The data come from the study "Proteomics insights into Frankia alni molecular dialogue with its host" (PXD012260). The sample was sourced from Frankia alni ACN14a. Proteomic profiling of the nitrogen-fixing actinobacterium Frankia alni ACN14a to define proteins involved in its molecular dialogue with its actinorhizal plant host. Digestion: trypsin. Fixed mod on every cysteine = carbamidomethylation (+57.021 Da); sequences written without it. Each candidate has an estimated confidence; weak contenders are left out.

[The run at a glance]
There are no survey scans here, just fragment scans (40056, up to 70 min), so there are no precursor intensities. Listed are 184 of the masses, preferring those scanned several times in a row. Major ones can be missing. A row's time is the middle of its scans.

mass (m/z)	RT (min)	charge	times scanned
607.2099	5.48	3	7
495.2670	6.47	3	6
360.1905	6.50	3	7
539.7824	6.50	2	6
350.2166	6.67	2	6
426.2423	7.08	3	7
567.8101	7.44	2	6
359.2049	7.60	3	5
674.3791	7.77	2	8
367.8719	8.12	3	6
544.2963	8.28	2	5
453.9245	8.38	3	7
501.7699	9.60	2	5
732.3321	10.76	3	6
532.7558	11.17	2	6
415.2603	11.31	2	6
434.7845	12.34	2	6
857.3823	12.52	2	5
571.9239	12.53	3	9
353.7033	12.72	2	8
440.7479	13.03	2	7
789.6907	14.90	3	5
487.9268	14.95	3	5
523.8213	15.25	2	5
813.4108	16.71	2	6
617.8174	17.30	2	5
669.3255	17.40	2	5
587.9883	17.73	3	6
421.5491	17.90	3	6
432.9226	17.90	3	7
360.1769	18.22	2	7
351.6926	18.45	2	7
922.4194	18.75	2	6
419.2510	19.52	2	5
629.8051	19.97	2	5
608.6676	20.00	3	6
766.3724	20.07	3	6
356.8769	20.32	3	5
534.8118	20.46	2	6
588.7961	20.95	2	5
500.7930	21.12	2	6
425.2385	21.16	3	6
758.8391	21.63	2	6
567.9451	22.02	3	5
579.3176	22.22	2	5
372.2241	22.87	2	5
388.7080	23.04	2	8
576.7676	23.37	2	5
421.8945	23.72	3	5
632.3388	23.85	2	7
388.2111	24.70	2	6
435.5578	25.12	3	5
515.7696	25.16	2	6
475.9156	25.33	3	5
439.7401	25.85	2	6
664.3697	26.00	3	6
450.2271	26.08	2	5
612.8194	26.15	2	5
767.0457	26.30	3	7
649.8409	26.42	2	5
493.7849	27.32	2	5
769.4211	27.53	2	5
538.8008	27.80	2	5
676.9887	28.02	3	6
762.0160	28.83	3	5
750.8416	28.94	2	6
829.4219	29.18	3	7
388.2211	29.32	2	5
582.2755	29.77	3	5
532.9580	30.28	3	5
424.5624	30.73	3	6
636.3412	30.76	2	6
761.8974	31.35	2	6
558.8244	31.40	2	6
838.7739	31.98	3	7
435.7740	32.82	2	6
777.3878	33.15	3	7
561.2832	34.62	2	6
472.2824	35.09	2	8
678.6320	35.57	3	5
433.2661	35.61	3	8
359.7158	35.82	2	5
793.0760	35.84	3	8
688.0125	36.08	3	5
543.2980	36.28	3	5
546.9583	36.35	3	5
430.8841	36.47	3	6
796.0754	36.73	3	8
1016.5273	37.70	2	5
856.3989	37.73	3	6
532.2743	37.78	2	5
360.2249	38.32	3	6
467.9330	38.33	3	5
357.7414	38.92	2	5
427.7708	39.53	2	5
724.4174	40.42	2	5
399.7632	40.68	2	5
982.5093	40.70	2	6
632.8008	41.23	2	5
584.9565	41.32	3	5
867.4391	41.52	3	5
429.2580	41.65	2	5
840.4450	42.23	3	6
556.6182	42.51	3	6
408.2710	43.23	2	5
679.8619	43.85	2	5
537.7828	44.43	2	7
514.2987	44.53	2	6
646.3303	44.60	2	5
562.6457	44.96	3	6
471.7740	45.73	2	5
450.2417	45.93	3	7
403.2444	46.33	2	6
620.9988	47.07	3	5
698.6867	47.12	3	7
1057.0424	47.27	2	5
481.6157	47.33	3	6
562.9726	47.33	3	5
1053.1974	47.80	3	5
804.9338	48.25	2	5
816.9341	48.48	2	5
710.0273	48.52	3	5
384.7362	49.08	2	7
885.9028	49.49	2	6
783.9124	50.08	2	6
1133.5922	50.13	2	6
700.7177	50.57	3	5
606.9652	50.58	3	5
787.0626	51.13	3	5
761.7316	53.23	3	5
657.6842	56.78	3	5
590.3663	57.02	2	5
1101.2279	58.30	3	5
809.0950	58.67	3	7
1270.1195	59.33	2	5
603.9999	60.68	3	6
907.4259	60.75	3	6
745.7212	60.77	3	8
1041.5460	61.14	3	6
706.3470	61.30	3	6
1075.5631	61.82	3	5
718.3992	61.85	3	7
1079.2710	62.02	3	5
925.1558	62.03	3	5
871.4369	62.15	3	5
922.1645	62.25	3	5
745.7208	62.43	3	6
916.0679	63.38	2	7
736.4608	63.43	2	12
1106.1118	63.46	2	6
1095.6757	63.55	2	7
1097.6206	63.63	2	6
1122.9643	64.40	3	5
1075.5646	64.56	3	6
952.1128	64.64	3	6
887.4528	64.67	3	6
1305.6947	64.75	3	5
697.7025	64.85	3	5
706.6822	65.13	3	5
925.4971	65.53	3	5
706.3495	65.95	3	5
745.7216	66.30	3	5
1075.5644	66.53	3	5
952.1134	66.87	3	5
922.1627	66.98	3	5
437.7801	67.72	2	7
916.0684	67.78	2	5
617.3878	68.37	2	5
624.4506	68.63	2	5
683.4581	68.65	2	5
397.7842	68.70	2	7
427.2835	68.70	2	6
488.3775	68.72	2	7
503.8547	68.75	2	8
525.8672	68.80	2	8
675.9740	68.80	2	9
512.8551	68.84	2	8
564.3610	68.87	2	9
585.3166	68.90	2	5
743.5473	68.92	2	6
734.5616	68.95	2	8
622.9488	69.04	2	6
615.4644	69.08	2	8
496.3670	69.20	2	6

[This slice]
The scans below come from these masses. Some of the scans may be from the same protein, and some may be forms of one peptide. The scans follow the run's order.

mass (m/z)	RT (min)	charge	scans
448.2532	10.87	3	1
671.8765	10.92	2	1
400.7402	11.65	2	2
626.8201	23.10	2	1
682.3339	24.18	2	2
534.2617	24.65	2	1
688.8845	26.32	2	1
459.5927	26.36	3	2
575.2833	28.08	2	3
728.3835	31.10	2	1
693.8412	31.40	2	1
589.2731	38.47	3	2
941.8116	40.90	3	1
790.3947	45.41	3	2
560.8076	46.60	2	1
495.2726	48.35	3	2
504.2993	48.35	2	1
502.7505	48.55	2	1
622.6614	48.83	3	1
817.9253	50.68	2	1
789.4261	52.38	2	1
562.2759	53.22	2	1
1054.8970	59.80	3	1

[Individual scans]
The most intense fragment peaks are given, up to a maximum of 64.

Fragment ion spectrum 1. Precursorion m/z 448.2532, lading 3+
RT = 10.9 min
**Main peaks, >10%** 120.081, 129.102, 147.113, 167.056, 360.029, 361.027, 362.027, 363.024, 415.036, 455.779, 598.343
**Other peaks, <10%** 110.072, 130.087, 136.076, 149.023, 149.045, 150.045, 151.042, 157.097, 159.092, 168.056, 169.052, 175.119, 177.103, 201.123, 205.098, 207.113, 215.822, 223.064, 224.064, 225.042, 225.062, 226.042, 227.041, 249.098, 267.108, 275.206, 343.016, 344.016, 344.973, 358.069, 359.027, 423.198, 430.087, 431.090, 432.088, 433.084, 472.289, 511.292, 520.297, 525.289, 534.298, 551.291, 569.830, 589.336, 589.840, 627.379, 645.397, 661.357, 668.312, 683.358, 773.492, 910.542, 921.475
Shortlist:
1. FGVEHKEQLKK [almost certain]
Protein: Transcription-repair-coupling factor (mfd, Q0RCG4)
What each peak is: 110.07 -> H immonium, 120.08 -> F immonium, 129.10 -> y_1-H2O, 130.09 -> y_1-NH3, 147.11 -> y_1, 177.10 -> a_2, 205.10 -> b_2, 275.21 -> y_2, 423.20 -> GVEH internal, 455.78 -> y_7²⁺, 511.29 -> y_8-H2O²⁺, 520.30 -> y_8²⁺, 569.83 -> y_9²⁺, 589.34 -> y_10-H2O²⁺, 589.84 -> y_10-NH3²⁺, 598.34 -> y_10²⁺, 627.38 -> y_5-H2O, 645.40 -> y_5, 773.49 -> y_6, 910.54 -> y_7

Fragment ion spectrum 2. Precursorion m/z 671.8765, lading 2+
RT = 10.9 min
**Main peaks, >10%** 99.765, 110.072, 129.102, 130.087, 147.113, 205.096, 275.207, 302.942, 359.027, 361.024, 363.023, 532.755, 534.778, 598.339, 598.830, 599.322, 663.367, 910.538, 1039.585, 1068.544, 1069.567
Same neutral mass as scan 1, in a different charge state and at about the same time. Recurring here: scan 1's b_2, y_1, y_2, y_7 and y_10²⁺.
Shortlist:
1. FGVEHKEQLKK [almost certain]
Protein: Transcription-repair-coupling factor (mfd, Q0RCG4)
What each peak is: 110.07 -> H immonium, 129.10 -> y_1-H2O, 130.09 -> y_1-NH3, 147.11 -> y_1, 205.10 -> b_2, 275.21 -> y_2, 534.78 -> b_9²⁺, 598.34 -> y_10²⁺, 598.83 -> b_10²⁺, 663.37 -> parent-NH3²⁺, 910.54 -> y_7, 1039.59 -> y_8, 1068.54 -> b_9

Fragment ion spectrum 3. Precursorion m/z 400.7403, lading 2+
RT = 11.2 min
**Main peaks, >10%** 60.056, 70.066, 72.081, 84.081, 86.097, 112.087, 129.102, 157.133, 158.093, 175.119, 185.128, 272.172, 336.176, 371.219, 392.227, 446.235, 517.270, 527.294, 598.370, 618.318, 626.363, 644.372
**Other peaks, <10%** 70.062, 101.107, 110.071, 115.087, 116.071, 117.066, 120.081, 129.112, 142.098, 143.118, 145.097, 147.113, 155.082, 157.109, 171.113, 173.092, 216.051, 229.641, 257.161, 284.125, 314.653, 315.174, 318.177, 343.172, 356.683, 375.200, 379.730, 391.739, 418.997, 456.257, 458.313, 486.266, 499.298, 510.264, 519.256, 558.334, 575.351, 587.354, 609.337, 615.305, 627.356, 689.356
Shortlist:
1. RGEIAVR [almost certain]
Protein: Transcription-repair-coupling factor (mfd, Q0RCG4)
What each peak is: 72.08 -> V immonium, 86.10 -> L/I immonium, 112.09 -> R-NH3 immonium, 129.11 -> a_1, 143.12 -> AV-CO internal, 157.11 -> y_1-H2O, 158.09 -> y_1-NH3, 171.11 -> AV internal, 175.12 -> y_1, 257.16 -> y_2-NH3, 315.17 -> a_3, 343.17 -> b_3, 391.74 -> parent-H2O²⁺, 392.23 -> parent-NH3²⁺, 456.26 -> b_4, 458.31 -> y_4, 499.30 -> a_5, 510.26 -> b_5-NH3, 527.29 -> b_5, 587.35 -> y_5, 598.37 -> a_6, 609.34 -> b_6-NH3, 626.36 -> b_6, 644.37 -> y_6
Probably co-isolated: IATAAAER (2+, m/z 401.72): 185.13 -> b_2, 375.20 -> y_3, 446.24 -> y_4, 517.27 -> y_5, 618.32 -> y_6, 689.36 -> y_7

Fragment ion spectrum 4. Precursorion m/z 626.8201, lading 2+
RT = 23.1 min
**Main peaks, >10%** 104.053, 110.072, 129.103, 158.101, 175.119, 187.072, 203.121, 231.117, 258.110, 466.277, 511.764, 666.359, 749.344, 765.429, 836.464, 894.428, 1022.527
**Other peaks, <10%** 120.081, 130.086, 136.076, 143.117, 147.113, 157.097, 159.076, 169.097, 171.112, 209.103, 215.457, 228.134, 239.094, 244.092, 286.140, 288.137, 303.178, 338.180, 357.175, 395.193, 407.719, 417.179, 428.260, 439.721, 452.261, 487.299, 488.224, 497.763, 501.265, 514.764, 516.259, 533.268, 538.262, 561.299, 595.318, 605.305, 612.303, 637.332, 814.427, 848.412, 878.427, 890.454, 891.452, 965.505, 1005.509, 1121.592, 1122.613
Shortlist:
1. MVGEAVAEYRK [almost certain]
Protein: Transcription-repair-coupling factor (mfd, Q0RCG4)
What each peak is: 104.05 -> M immonium, 129.10 -> y_1-H2O, 130.09 -> y_1-NH3, 136.08 -> Y immonium, 143.12 -> AV-CO internal, 147.11 -> y_1, 157.10 -> VG internal, 159.08 -> GE-CO internal, 171.11 -> AV internal, 187.07 -> GE internal, 203.12 -> a_2, 231.12 -> b_2, 258.11 -> GEA internal, 286.14 -> VGE internal, 288.14 -> b_3, 357.18 -> VGEA internal, 417.18 -> b_4, 466.28 -> y_3, 488.22 -> b_5, 511.76 -> y_9²⁺, 561.30 -> y_10²⁺, 595.32 -> y_4, 666.36 -> y_5, 765.43 -> y_6, 836.46 -> y_7, 965.51 -> y_8, 1005.51 -> y_9-NH3, 1022.53 -> y_9, 1121.59 -> y_10

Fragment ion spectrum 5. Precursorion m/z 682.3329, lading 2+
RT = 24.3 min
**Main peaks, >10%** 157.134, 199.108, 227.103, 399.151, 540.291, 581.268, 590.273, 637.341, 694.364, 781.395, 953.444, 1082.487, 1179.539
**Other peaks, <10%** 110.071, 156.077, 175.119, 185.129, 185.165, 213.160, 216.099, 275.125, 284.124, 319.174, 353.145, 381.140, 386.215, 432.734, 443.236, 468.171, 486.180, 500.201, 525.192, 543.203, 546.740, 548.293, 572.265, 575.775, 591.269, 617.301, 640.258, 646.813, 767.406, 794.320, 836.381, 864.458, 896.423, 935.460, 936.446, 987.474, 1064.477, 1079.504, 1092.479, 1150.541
Shortlist:
1. ALPEGDSGPPGPGGR [almost certain]
Protein: Transcription-repair-coupling factor (mfd, Q0RCG4)
What each peak is: 157.13 -> a_2, 175.12 -> y_1, 185.13 -> b_2, 199.11 -> PE-CO internal, 227.10 -> PE internal, 284.12 -> PEG internal, 319.17 -> y_7²⁺, 386.22 -> y_4, 399.15 -> PEGD internal, 443.24 -> y_5, 486.18 -> PEGDS internal, 540.29 -> y_6, 543.20 -> PEGDSG internal, 581.27 -> y_13-H2O²⁺, 590.27 -> y_13²⁺, 637.34 -> y_7, 646.81 -> y_14²⁺, 694.36 -> y_8, 781.40 -> y_9, 896.42 -> y_10, 953.44 -> y_11, 1064.48 -> y_12-H2O, 1082.49 -> y_12, 1179.54 -> y_13

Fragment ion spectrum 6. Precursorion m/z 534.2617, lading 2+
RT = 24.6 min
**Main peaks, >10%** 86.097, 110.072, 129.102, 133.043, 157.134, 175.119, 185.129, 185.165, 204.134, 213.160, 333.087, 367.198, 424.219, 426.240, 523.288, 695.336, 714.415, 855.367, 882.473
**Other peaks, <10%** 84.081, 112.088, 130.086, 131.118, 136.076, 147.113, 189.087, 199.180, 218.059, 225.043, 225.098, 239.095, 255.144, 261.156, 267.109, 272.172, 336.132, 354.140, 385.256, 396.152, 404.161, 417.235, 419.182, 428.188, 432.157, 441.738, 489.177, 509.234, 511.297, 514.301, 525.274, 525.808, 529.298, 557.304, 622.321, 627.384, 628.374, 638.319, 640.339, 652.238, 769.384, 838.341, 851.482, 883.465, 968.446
Shortlist:
1. VICGDVGYGK [almost certain]
Protein: Transcription-repair-coupling factor (mfd, Q0RCG4)
What each peak is: 84.08 -> K-NH3 immonium, 86.10 -> L/I immonium, 129.10 -> y_1-H2O, 130.09 -> y_1-NH3, 133.04 -> C(cam) immonium, 136.08 -> Y immonium, 147.11 -> y_1, 185.17 -> a_2, 204.13 -> y_2, 213.16 -> b_2, 218.06 -> CG internal, 333.09 -> CGD internal, 367.20 -> y_3, 419.18 -> y_8-H2O²⁺, 424.22 -> y_4, 428.19 -> y_8²⁺, 432.16 -> CGDV internal, 523.29 -> y_5, 638.32 -> y_6, 695.34 -> y_7, 838.34 -> y_8-NH3, 855.37 -> y_8, 968.45 -> y_9

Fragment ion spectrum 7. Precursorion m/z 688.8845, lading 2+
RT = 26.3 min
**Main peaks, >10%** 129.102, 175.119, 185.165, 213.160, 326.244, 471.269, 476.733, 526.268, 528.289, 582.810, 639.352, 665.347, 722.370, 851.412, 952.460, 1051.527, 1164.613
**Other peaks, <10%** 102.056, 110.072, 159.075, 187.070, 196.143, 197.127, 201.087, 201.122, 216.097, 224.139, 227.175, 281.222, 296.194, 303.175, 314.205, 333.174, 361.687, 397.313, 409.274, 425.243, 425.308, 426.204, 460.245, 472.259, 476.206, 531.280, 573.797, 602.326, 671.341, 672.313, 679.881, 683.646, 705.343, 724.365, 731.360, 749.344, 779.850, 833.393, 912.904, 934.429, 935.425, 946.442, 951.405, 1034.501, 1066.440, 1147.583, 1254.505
Shortlist:
1. VLLVTEGHGPAQR [almost certain]
Protein: Transcription-repair-coupling factor (mfd, Q0RCG4)
What each peak is: 102.06 -> E immonium, 110.07 -> H immonium, 159.08 -> EG-CO internal, 175.12 -> y_1, 185.17 -> a_2, 187.07 -> EG internal, 201.12 -> VT internal, 213.16 -> b_2, 227.18 -> LL internal, 303.18 -> y_2, 326.24 -> b_3, 333.17 -> y_6²⁺, 361.69 -> y_7²⁺, 425.24 -> b_8²⁺, 425.31 -> b_4, 471.27 -> y_4, 476.73 -> y_9²⁺, 526.27 -> y_10²⁺, 528.29 -> y_5, 582.81 -> y_11²⁺, 639.35 -> y_12²⁺, 665.35 -> y_6, 679.88 -> parent-H2O²⁺, 705.34 -> y_7-NH3, 722.37 -> y_7, 851.41 -> y_8, 935.43 -> y_9-NH3, 952.46 -> y_9, 1034.50 -> y_10-NH3, 1051.53 -> y_10, 1147.58 -> y_11-NH3, 1164.61 -> y_11

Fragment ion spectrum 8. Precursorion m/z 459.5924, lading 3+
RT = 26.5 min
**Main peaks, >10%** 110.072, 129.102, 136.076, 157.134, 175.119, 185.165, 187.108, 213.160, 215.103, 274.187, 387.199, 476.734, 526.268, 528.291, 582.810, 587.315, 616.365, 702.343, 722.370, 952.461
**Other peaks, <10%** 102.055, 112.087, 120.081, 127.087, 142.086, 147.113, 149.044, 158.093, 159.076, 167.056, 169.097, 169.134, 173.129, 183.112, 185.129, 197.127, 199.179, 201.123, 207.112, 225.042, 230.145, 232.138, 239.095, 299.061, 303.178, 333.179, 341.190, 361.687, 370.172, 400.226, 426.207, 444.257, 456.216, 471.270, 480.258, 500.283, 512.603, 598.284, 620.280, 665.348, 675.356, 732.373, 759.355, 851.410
The same neutral mass as scan 7, at another charge and at about the same time. Shared peaks include scan 7's y_6²⁺, y_7, y_7²⁺, y_8, y_9, y_9²⁺, y_10²⁺ and y_11²⁺.
Shortlist:
1. VLLVTEGHGPAQR [almost certain]
Protein: Transcription-repair-coupling factor (mfd, Q0RCG4)
What each peak is: 102.06 -> E immonium, 110.07 -> H immonium, 112.09 -> R-NH3 immonium, 158.09 -> y_1-NH3, 175.12 -> y_1, 185.17 -> a_2, 213.16 -> b_2, 303.18 -> y_2, 333.18 -> y_6²⁺, 361.69 -> y_7²⁺, 426.21 -> y_8²⁺, 471.27 -> y_4, 476.73 -> y_9²⁺, 526.27 -> y_10²⁺, 528.29 -> y_5, 582.81 -> y_11²⁺, 665.35 -> y_6, 722.37 -> y_7, 851.41 -> y_8, 952.46 -> y_9

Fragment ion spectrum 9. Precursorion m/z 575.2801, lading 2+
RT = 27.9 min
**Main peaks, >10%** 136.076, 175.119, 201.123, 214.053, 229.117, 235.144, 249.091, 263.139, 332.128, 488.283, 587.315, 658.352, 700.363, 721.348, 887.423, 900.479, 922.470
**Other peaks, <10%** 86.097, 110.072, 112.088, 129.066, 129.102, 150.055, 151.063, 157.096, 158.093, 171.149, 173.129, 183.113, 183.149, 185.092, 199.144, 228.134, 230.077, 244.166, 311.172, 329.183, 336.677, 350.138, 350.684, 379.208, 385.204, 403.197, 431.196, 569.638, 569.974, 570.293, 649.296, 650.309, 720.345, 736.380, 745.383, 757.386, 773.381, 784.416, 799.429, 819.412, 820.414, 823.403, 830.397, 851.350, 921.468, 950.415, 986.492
Shortlist:
1. YVGGDAPSLDR [almost certain]
Protein: Transcription-repair-coupling factor (mfd, Q0RCG4)
What each peak is: 86.10 -> L/I immonium, 112.09 -> R-NH3 immonium, 129.10 -> VG-CO internal, 136.08 -> Y immonium, 157.10 -> VG internal, 158.09 -> y_1-NH3, 173.13 -> SL-CO internal, 175.12 -> y_1, 183.11 -> SL-H2O internal, 185.09 -> PS internal, 201.12 -> SL internal, 229.12 -> LD internal, 230.08 -> GGD internal, 235.14 -> a_2, 263.14 -> b_2, 570.29 -> y_5-NH3, 587.32 -> y_5, 658.35 -> y_6, 773.38 -> y_7, 830.40 -> y_8, 887.42 -> y_9, 986.49 -> y_10
Probably co-isolated: GAVTVATNMAGR (2+, m/z 574.30): 129.07 -> b_2, 228.13 -> b_3, 329.18 -> b_4, 720.35 -> y_7, 819.41 -> y_8

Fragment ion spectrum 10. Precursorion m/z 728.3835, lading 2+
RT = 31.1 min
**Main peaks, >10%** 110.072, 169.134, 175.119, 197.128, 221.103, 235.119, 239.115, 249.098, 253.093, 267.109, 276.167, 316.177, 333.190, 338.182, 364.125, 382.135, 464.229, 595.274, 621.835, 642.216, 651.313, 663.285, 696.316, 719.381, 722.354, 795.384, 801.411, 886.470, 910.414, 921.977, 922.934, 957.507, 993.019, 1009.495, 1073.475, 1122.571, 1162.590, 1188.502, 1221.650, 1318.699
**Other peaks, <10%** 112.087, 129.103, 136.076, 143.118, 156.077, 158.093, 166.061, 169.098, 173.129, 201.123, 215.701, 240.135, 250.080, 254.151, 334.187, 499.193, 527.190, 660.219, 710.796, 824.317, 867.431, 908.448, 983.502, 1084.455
Shortlist:
1. HPVLTSVAPYDTR [almost certain]
Protein: Transcription-repair-coupling factor (mfd, Q0RCG4)
What each peak is: 110.07 -> H immonium, 112.09 -> R-NH3 immonium, 136.08 -> Y immonium, 158.09 -> y_1-NH3, 175.12 -> y_1, 235.12 -> b_2, 276.17 -> y_2, 316.18 -> b_3-H2O, 334.19 -> b_3, 651.31 -> y_5, 719.38 -> parent-H2O²⁺, 722.35 -> y_6, 908.45 -> y_8, 1009.50 -> y_9, 1122.57 -> y_10, 1162.59 -> b_11-H2O, 1221.65 -> y_11, 1318.70 -> y_12
Probably co-isolated: EHDYDVTMMSAR (2+, m/z 727.81): 267.11 -> b_2, 333.19 -> y_3, 382.14 -> b_3, 464.23 -> y_4, 696.32 -> y_6, 795.38 -> y_7, 910.41 -> y_8, 1073.48 -> y_9, 1188.50 -> y_10

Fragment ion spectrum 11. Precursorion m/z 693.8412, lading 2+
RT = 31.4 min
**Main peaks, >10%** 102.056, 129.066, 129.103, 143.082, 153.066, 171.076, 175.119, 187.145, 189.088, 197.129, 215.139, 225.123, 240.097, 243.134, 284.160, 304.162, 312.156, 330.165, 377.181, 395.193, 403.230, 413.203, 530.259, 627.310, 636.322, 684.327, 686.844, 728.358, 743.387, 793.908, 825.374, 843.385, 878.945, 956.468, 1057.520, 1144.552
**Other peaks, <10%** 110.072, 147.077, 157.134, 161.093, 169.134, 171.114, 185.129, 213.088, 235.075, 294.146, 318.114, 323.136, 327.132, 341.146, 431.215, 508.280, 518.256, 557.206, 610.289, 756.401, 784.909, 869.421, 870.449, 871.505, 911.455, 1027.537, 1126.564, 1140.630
Shortlist:
1. ELSTIDTPPEER [almost certain]
Protein: Transcription-repair-coupling factor (mfd, Q0RCG4)
What each peak is: 102.06 -> a_1, 161.09 -> ST-CO internal, 171.08 -> ST-H2O internal, 175.12 -> y_1, 189.09 -> ST internal, 215.14 -> a_2, 225.12 -> b_2-H2O, 243.13 -> b_2, 304.16 -> y_2, 312.16 -> b_3-H2O, 330.17 -> b_3, 413.20 -> b_4-H2O, 431.22 -> b_4, 530.26 -> y_4, 610.29 -> y_5-NH3, 627.31 -> y_5, 728.36 -> y_6, 825.37 -> y_7-H2O, 843.39 -> y_7, 956.47 -> y_8, 1057.52 -> y_9, 1144.55 -> y_10

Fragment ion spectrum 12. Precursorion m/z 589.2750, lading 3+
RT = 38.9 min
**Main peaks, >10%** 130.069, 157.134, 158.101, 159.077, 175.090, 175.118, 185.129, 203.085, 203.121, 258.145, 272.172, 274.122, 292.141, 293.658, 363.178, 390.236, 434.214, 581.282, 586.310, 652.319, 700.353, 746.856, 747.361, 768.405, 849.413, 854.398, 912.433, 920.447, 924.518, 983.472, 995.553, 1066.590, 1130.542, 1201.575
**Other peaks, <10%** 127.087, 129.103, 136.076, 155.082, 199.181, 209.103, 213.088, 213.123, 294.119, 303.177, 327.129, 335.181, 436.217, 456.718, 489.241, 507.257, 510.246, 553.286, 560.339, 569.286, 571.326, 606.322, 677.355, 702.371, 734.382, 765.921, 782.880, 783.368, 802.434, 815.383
Shortlist:
1. MAAPGHAFAPDNPWQR [highly likely]
Protein: Transcription-repair-coupling factor (mfd, Q0RCG4)
What each peak is: 175.09 -> a_2, 175.12 -> y_1, 203.09 -> b_2, 274.12 -> b_3, 292.14 -> PGH internal, 293.66 -> y_4²⁺, 303.18 -> y_2, 327.13 -> PDN internal, 363.18 -> APGH internal, 456.72 -> y_7²⁺, 510.25 -> PGHAF internal, 569.29 -> y_4-NH3, 581.28 -> PGHAFA internal, 586.31 -> y_4, 700.35 -> y_5, 746.86 -> y_13²⁺, 747.36 -> y_13²⁺ M+1, 783.37 -> b_8, 815.38 -> y_6, 854.40 -> b_9, 912.43 -> y_7, 983.47 -> y_8, 1130.54 -> y_9, 1201.58 -> y_10

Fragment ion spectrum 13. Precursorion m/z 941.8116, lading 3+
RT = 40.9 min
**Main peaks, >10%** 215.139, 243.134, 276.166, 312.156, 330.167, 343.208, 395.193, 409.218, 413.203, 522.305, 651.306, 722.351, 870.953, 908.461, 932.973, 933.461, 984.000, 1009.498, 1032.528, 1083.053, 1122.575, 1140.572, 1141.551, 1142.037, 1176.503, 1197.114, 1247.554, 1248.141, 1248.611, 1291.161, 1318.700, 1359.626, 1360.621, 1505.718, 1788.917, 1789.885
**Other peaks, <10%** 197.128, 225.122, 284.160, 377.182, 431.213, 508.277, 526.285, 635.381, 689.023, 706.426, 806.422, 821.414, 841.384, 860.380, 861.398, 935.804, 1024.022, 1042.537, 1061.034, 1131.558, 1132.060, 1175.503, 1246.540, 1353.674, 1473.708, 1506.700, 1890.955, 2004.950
Relative to scan 10, this peptide measures about 1367.66 Da heavier. The peaks in common include scan 10's y_2, y_5, y_6, y_8, y_9, y_10 and y_12.
Shortlist:
1. ELSTIDTPPEERHPVLTSVAPYDTR [almost certain]
Protein: Transcription-repair-coupling factor (mfd, Q0RCG4)
What each peak is: 197.13 -> PV internal, 215.14 -> a_2, 225.12 -> b_2-H2O, 243.13 -> b_2, 276.17 -> y_2, 312.16 -> b_3-H2O, 330.17 -> b_3, 413.20 -> b_4-H2O, 431.21 -> b_4, 526.29 -> b_5-H2O, 651.31 -> y_5, 722.35 -> y_6, 806.42 -> y_14²⁺, 821.41 -> y_7, 870.95 -> y_15²⁺, 908.46 -> y_8, 935.80 -> parent-H2O³⁺, 984.00 -> y_17²⁺, 1009.50 -> y_9, 1024.02 -> y_18-NH3²⁺, 1032.53 -> y_18²⁺, 1042.54 -> b_19-H2O²⁺, 1083.05 -> y_19²⁺, 1122.58 -> y_10, 1131.56 -> y_20-H2O²⁺, 1132.06 -> y_20-NH3²⁺, 1140.57 -> y_20²⁺, 1197.11 -> y_21²⁺, 1291.16 -> y_23²⁺, 1318.70 -> y_12, 1505.72 -> b_13
Probably co-isolated: VATHILAWEGTDEDPAR (2+, m/z 940.96): 343.21 -> y_3, 409.22 -> b_4, 522.31 -> b_5, 706.43 -> b_7, 1175.50 -> y_10, 1246.54 -> y_11

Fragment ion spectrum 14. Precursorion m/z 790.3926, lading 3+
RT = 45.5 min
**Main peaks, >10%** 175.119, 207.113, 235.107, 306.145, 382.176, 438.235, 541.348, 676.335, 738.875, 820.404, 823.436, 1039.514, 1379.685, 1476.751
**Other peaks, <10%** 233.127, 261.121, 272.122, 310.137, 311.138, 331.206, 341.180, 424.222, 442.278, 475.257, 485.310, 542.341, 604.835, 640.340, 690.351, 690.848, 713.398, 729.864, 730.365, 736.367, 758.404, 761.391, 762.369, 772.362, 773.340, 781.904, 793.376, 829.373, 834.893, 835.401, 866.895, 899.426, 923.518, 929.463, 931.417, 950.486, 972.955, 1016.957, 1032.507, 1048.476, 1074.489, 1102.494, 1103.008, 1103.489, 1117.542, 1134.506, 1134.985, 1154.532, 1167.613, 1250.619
Shortlist:
1. AYAYFLYPPDKPLTETAHDR isolated at M+1 [almost certain]
Protein: Transcription-repair-coupling factor (mfd, Q0RCG4)
What each peak is: 175.12 -> y_1, 207.11 -> a_2, 233.13 -> YP-CO internal, 235.11 -> b_2, 261.12 -> YP internal, 306.15 -> b_3, 310.14 -> PPD internal, 311.14 -> YF internal, 341.18 -> PDK internal, 382.18 -> AYF internal, 424.22 -> YFL internal, 438.24 -> PPDK internal, 690.35 -> y_12²⁺, 690.85 -> y_12²⁺ M+1, 729.86 -> y_13-H2O²⁺, 730.37 -> y_13-NH3²⁺, 738.88 -> y_13²⁺, 761.39 -> b_13-H2O²⁺, 820.40 -> y_14²⁺, 829.37 -> y_7, 950.49 -> y_16²⁺, 1039.51 -> y_9, 1167.61 -> y_10, 1379.69 -> y_12, 1476.75 -> y_13

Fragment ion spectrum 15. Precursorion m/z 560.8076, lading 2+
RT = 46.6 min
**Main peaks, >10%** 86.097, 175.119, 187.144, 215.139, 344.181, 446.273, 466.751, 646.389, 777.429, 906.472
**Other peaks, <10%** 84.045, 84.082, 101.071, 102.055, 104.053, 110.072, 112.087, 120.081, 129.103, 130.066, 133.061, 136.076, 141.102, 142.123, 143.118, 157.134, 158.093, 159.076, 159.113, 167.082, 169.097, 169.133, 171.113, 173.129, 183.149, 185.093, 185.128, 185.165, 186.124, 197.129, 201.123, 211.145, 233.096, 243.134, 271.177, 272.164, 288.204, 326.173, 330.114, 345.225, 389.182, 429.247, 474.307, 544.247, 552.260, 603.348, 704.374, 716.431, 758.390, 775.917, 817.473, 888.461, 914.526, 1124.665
Shortlist:
1. TLEMSITGIR [almost certain]
Protein: Transcription-repair-coupling factor (mfd, Q0RCG4)
What each peak is: 84.05 -> E-H2O immonium, 86.10 -> L/I immonium, 102.06 -> E immonium, 104.05 -> M immonium, 112.09 -> R-NH3 immonium, 143.12 -> GI-CO internal, 158.09 -> y_1-NH3, 159.08 -> TG internal, 171.11 -> GI internal, 173.13 -> SI-CO internal, 175.12 -> y_1, 187.14 -> a_2, 197.13 -> b_2-H2O, 201.12 -> SI internal, 215.14 -> b_2, 243.13 -> LE internal, 271.18 -> y_2-NH3, 288.20 -> y_2, 326.17 -> b_3-H2O, 344.18 -> b_3, 345.23 -> y_3, 429.25 -> y_4-NH3, 446.27 -> y_4, 544.25 -> b_5-H2O, 646.39 -> y_6, 777.43 -> y_7, 888.46 -> y_8-H2O, 906.47 -> y_8
Probably co-isolated: LASVGKPLPTLEVSIR (3+, m/z 560.67): 185.13 -> b_2, 474.31 -> y_4, 603.35 -> y_5, 716.43 -> y_6, 914.53 -> y_8, 1124.67 -> y_10

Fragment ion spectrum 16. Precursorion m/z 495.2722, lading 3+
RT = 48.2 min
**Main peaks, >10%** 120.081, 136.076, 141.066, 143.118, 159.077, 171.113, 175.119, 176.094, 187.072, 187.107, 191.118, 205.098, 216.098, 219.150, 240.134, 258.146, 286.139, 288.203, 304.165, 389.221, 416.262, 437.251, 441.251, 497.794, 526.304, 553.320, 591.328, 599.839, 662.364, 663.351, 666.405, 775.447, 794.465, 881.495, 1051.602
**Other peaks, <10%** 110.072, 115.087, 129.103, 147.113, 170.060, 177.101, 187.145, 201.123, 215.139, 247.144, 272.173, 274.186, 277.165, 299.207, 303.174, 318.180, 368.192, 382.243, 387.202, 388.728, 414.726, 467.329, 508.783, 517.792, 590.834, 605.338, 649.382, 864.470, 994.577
Shortlist:
1. ADVFGLSQLHQLR [almost certain]
Protein: Transcription-repair-coupling factor (mfd, Q0RCG4)
What each peak is: 110.07 -> H immonium, 120.08 -> F immonium, 143.12 -> GL-CO internal, 159.08 -> a_2, 171.11 -> GL internal, 175.12 -> y_1, 177.10 -> FG-CO internal, 187.07 -> b_2, 201.12 -> LS internal, 205.10 -> FG internal, 216.10 -> SQ internal, 219.15 -> VF-CO internal, 247.14 -> VF internal, 258.15 -> a_3, 277.17 -> y_4²⁺, 286.14 -> b_3, 288.20 -> y_2, 304.17 -> VFG internal, 318.18 -> FGL internal, 389.22 -> y_6-NH3²⁺, 416.26 -> y_3, 441.25 -> y_7²⁺, 497.79 -> y_8²⁺, 517.79 -> y_9-NH3²⁺, 526.30 -> y_9²⁺, 553.32 -> y_4, 590.83 -> y_10-H2O²⁺, 591.33 -> y_10-NH3²⁺, 599.84 -> y_10²⁺, 666.41 -> y_5, 794.47 -> y_6, 864.47 -> y_7-NH3, 881.50 -> y_7, 994.58 -> y_8, 1051.60 -> y_9

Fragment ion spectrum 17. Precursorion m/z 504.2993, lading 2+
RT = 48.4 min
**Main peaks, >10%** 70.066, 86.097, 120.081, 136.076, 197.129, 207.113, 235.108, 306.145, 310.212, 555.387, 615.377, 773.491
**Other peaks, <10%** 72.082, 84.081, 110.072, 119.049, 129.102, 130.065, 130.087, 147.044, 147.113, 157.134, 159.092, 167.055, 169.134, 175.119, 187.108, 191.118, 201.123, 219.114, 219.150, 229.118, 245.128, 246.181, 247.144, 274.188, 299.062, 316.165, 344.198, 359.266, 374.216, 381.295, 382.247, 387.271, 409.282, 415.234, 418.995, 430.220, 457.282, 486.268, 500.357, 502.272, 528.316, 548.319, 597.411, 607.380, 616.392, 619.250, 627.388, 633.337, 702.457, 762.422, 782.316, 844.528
Shortlist:
1. YAAFPVIVK [almost certain]
Protein: Transcription-repair-coupling factor (mfd, Q0RCG4)
What each peak is: 70.07 -> P immonium, 72.08 -> V immonium, 84.08 -> K-NH3 immonium, 86.10 -> L/I immonium, 120.08 -> F immonium, 129.10 -> y_1-H2O, 130.09 -> y_1-NH3, 136.08 -> Y immonium, 147.11 -> y_1, 169.13 -> PV-CO internal, 191.12 -> AF-CO internal, 197.13 -> PV internal, 207.11 -> a_2, 219.11 -> AF internal, 235.11 -> b_2, 245.13 -> FP internal, 246.18 -> y_2, 306.15 -> b_3, 310.21 -> PVI internal, 316.17 -> AFP internal, 344.20 -> FPV internal, 359.27 -> y_3, 409.28 -> PVIV internal, 415.23 -> AFPV internal, 457.28 -> FPVI internal, 555.39 -> y_5, 702.46 -> y_6, 762.42 -> b_7, 773.49 -> y_7, 844.53 -> y_8

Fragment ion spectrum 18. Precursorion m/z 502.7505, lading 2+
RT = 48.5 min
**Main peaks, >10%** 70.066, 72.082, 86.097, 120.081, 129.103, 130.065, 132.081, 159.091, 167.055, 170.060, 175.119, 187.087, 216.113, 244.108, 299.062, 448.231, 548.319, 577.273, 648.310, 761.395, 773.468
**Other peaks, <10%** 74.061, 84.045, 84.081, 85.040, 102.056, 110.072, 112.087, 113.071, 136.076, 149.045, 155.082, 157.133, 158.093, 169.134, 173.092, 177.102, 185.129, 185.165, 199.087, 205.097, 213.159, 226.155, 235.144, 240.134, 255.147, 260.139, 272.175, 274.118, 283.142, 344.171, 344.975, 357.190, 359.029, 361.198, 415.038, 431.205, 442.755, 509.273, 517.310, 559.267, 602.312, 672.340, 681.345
Shortlist:
1. GWLAESWR [almost certain]
Protein: Transcription-repair-coupling factor (mfd, Q0RCG4)
What each peak is: 84.05 -> E-H2O immonium, 86.10 -> L/I immonium, 102.06 -> E immonium, 112.09 -> R-NH3 immonium, 157.13 -> LA-CO internal, 158.09 -> y_1-NH3, 159.09 -> W immonium, 175.12 -> y_1, 185.13 -> LA internal, 216.11 -> a_2, 244.11 -> b_2, 274.12 -> SW internal, 344.17 -> y_2-NH3, 357.19 -> b_3, 361.20 -> y_2, 431.21 -> y_3-NH3, 448.23 -> y_3, 559.27 -> y_4-H2O, 577.27 -> y_4, 648.31 -> y_5, 761.40 -> y_6

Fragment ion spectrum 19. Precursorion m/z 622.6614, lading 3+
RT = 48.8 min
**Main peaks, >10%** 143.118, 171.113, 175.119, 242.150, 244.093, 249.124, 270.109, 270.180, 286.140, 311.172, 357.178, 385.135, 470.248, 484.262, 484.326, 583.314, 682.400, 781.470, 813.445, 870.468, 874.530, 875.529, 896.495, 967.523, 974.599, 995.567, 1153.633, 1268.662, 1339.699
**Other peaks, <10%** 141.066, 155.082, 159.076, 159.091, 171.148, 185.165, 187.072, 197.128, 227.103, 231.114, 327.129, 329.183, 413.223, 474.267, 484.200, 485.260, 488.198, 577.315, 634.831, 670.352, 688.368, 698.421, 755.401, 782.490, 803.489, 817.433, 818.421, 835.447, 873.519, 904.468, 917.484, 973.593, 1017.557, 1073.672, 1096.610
Shortlist:
1. AVADGLADGTVDVVIGTHR [almost certain]
Protein: Transcription-repair-coupling factor (mfd, Q0RCG4)
What each peak is: 141.07 -> GT-H2O internal, 143.12 -> a_2, 159.08 -> GT internal, 171.11 -> b_2, 175.12 -> y_1, 187.07 -> AD internal, 242.15 -> b_3, 244.09 -> ADG internal, 270.18 -> VIG internal, 286.14 -> VAD internal, 329.18 -> a_4, 357.18 -> b_4, 413.22 -> y_3, 470.25 -> y_4, 577.32 -> y_11²⁺, 634.83 -> y_12²⁺, 670.35 -> y_13²⁺, 682.40 -> y_6, 755.40 -> y_15²⁺, 781.47 -> y_7, 896.50 -> y_8, 995.57 -> y_9, 1096.61 -> y_10, 1153.63 -> y_11, 1268.66 -> y_12, 1339.70 -> y_13

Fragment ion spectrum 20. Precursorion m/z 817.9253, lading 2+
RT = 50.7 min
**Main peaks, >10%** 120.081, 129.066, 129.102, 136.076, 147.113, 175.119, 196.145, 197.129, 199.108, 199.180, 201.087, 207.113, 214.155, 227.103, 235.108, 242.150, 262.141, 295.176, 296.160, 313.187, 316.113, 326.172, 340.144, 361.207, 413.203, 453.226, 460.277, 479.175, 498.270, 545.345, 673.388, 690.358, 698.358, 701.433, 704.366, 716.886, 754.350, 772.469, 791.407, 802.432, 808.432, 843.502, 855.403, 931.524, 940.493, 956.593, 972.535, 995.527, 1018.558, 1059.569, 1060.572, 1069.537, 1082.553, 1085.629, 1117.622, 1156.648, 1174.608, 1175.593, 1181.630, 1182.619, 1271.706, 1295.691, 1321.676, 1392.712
Shortlist:
1. YAEDAELAAGVAVVTR [almost certain]
Protein: Transcription-repair-coupling factor (mfd, Q0RCG4)
What each peak is: 136.08 -> Y immonium, 175.12 -> y_1, 207.11 -> a_2, 235.11 -> b_2, 316.11 -> AED internal, 479.18 -> b_4, 545.35 -> y_5, 701.43 -> y_7, 772.47 -> y_8, 843.50 -> y_9, 956.59 -> y_10, 1085.63 -> y_11, 1156.65 -> y_12, 1271.71 -> y_13
Probably co-isolated: QIAFNSGLEGGVVVDK (2+, m/z 816.94): 147.11 -> y_1, 242.15 -> b_2, 262.14 -> y_2, 313.19 -> b_3, 361.21 -> y_3, 460.28 -> y_4, 673.39 -> y_7, 802.43 -> y_8, 972.54 -> y_10, 1059.57 -> y_11

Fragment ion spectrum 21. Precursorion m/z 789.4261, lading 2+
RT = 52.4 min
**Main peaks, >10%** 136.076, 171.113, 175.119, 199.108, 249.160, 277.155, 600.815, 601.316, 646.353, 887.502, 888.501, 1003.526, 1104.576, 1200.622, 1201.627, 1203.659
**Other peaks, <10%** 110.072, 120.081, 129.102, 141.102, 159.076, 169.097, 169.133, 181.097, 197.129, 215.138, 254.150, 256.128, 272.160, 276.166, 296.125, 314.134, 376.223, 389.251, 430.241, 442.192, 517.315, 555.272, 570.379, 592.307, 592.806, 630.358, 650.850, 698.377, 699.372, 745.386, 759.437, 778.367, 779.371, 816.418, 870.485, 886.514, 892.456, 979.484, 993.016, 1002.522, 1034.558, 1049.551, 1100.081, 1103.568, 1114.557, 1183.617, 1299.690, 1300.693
Shortlist:
1. LYVPTDQLEQITR isolated at M+2 [almost certain]
Protein: Transcription-repair-coupling factor (mfd, Q0RCG4)
What each peak is: 136.08 -> Y immonium, 169.13 -> VP-CO internal, 171.11 -> PT-CO internal, 175.12 -> y_1, 181.10 -> PT-H2O internal, 197.13 -> VP internal, 199.11 -> PT internal, 215.14 -> IT internal, 249.16 -> a_2, 276.17 -> y_2, 277.16 -> b_2, 296.13 -> PTD-H2O internal, 314.13 -> PTD internal, 376.22 -> b_3, 389.25 -> y_3, 442.19 -> PTDQ internal, 592.31 -> y_10-NH3²⁺, 592.81 -> y_10-NH3²⁺ M+1, 600.82 -> y_10²⁺, 601.32 -> y_10²⁺ M+1, 646.35 -> y_5, 759.44 -> y_6, 887.50 -> y_7, 888.50 -> y_7 M+1, 1002.52 -> y_8, 1003.53 -> y_8 M+1, 1103.57 -> y_9, 1104.58 -> y_9 M+1, 1200.62 -> y_10, 1201.63 -> y_10 M+1, 1299.69 -> y_11, 1300.69 -> y_11 M+1

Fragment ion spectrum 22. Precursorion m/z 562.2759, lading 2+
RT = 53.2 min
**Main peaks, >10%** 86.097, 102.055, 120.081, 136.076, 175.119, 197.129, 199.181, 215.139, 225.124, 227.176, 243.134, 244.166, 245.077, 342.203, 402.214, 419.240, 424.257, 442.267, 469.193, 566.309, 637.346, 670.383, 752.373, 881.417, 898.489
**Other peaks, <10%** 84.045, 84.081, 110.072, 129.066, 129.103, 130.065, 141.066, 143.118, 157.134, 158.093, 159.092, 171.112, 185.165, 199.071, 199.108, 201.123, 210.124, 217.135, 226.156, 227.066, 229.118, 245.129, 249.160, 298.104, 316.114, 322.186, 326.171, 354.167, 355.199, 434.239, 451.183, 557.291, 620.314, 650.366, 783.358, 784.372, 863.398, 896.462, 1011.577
Shortlist:
1. ELEDAFPFR [almost certain]
Protein: Transcription-repair-coupling factor (mfd, Q0RCG4)
What each peak is: 84.05 -> E-H2O immonium, 86.10 -> L/I immonium, 102.06 -> a_1, 120.08 -> F immonium, 158.09 -> y_1-NH3, 175.12 -> y_1, 215.14 -> a_2, 217.14 -> FP-CO internal, 225.12 -> b_2-H2O, 227.07 -> ED-H2O internal, 243.13 -> b_2, 245.08 -> ED internal, 245.13 -> FP internal, 298.10 -> EDA-H2O internal, 316.11 -> EDA internal, 322.19 -> y_2, 354.17 -> b_3-H2O, 402.21 -> y_3-NH3, 419.24 -> y_3, 469.19 -> b_4-H2O, 566.31 -> y_4, 620.31 -> y_5-NH3, 637.35 -> y_5, 752.37 -> y_6, 863.40 -> y_7-H2O, 881.42 -> y_7

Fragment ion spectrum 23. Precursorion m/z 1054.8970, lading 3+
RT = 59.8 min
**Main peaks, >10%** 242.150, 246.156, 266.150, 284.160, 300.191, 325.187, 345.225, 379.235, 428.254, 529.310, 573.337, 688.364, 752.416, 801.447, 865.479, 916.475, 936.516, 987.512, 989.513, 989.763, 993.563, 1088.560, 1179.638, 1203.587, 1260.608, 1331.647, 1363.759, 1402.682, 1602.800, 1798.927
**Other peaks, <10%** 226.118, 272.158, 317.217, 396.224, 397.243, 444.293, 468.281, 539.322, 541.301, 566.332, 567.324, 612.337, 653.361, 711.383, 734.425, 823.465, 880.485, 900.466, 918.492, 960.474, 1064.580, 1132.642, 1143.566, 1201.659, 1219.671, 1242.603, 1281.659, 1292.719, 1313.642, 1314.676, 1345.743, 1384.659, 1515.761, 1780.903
Shortlist:
1. SVLQPQVAGLGELAPVSLAAGDTADLDEVVAR isolated at M+1 [almost certain]
Protein: Transcription-repair-coupling factor (mfd, Q0RCG4)
What each peak is: 226.12 -> QP internal, 242.15 -> LQ internal, 246.16 -> y_2, 266.15 -> PVS-H2O internal, 284.16 -> PVS internal, 300.19 -> b_3, 325.19 -> PQV internal, 345.23 -> y_3, 396.22 -> PQVA internal, 397.24 -> PVSL internal, 428.25 -> b_4, 444.29 -> y_4, 468.28 -> PVSLA internal, 539.32 -> PVSLAA internal, 566.33 -> PQVAGL internal, 573.34 -> y_5, 653.36 -> b_6, 688.36 -> y_6, 734.43 -> b_7-H2O, 801.45 -> y_7, 823.47 -> b_8, 880.49 -> b_9, 916.48 -> y_8, 987.51 -> y_9, 1088.56 -> y_10, 1179.64 -> b_12, 1203.59 -> y_11, 1242.60 -> y_12-H2O, 1260.61 -> y_12, 1292.72 -> b_13, 1313.64 -> y_13-H2O, 1331.65 -> y_13, 1345.74 -> b_14-H2O, 1363.76 -> b_14, 1384.66 -> y_14-H2O, 1402.68 -> y_14, 1515.76 -> y_15, 1602.80 -> y_16, 1780.90 -> y_18-H2O, 1798.93 -> y_18

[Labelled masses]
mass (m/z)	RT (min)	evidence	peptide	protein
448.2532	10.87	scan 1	FGVEHKEQLKK	mfd
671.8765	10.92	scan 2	FGVEHKEQLKK	mfd
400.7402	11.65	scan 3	RGEIAVR	mfd
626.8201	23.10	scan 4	MVGEAVAEYRK	mfd
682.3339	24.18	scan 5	ALPEGDSGPPGPGGR	mfd
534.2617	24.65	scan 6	VICGDVGYGK	mfd
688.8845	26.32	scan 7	VLLVTEGHGPAQR	mfd
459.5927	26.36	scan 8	VLLVTEGHGPAQR	mfd
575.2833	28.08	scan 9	YVGGDAPSLDR	mfd
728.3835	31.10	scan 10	HPVLTSVAPYDTR	mfd
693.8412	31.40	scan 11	ELSTIDTPPEER	mfd
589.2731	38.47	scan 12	MAAPGHAFAPDNPWQR	mfd
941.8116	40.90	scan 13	ELSTIDTPPEERHPVLTSVAPYDTR	mfd
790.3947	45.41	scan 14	AYAYFLYPPDKPLTETAHDR isolated at M+1	mfd
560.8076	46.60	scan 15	TLEMSITGIR	mfd
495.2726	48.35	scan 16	ADVFGLSQLHQLR	mfd
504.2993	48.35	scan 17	YAAFPVIVK	mfd
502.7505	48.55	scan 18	GWLAESWR	mfd
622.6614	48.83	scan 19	AVADGLADGTVDVVIGTHR	mfd
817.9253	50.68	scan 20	YAEDAELAAGVAVVTR	mfd
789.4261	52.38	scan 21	LYVPTDQLEQITR isolated at M+2	mfd
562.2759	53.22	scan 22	ELEDAFPFR	mfd
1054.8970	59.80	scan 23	SVLQPQVAGLGELAPVSLAAGDTADLDEVVAR isolated at M+1	mfd

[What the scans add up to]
- Scans 1, 2, 3, 4, 5, 6, 7, 8, 9, 10, 11, 12, 13, 14, 15, 16, 17, 18, 19, 20, 21, 22 and 23: 21 peptides of Transcription-repair-coupling factor (mfd, Q0RCG4). These scans cover residues 173-204, 219-225, 262-276, 473-493, 507-522, 613-636, 668-692, 717-726, 765-773, 786-804, 826-836, 854-888, 980-992, 1002-1021 and 1070-1080 of its 1246 residues.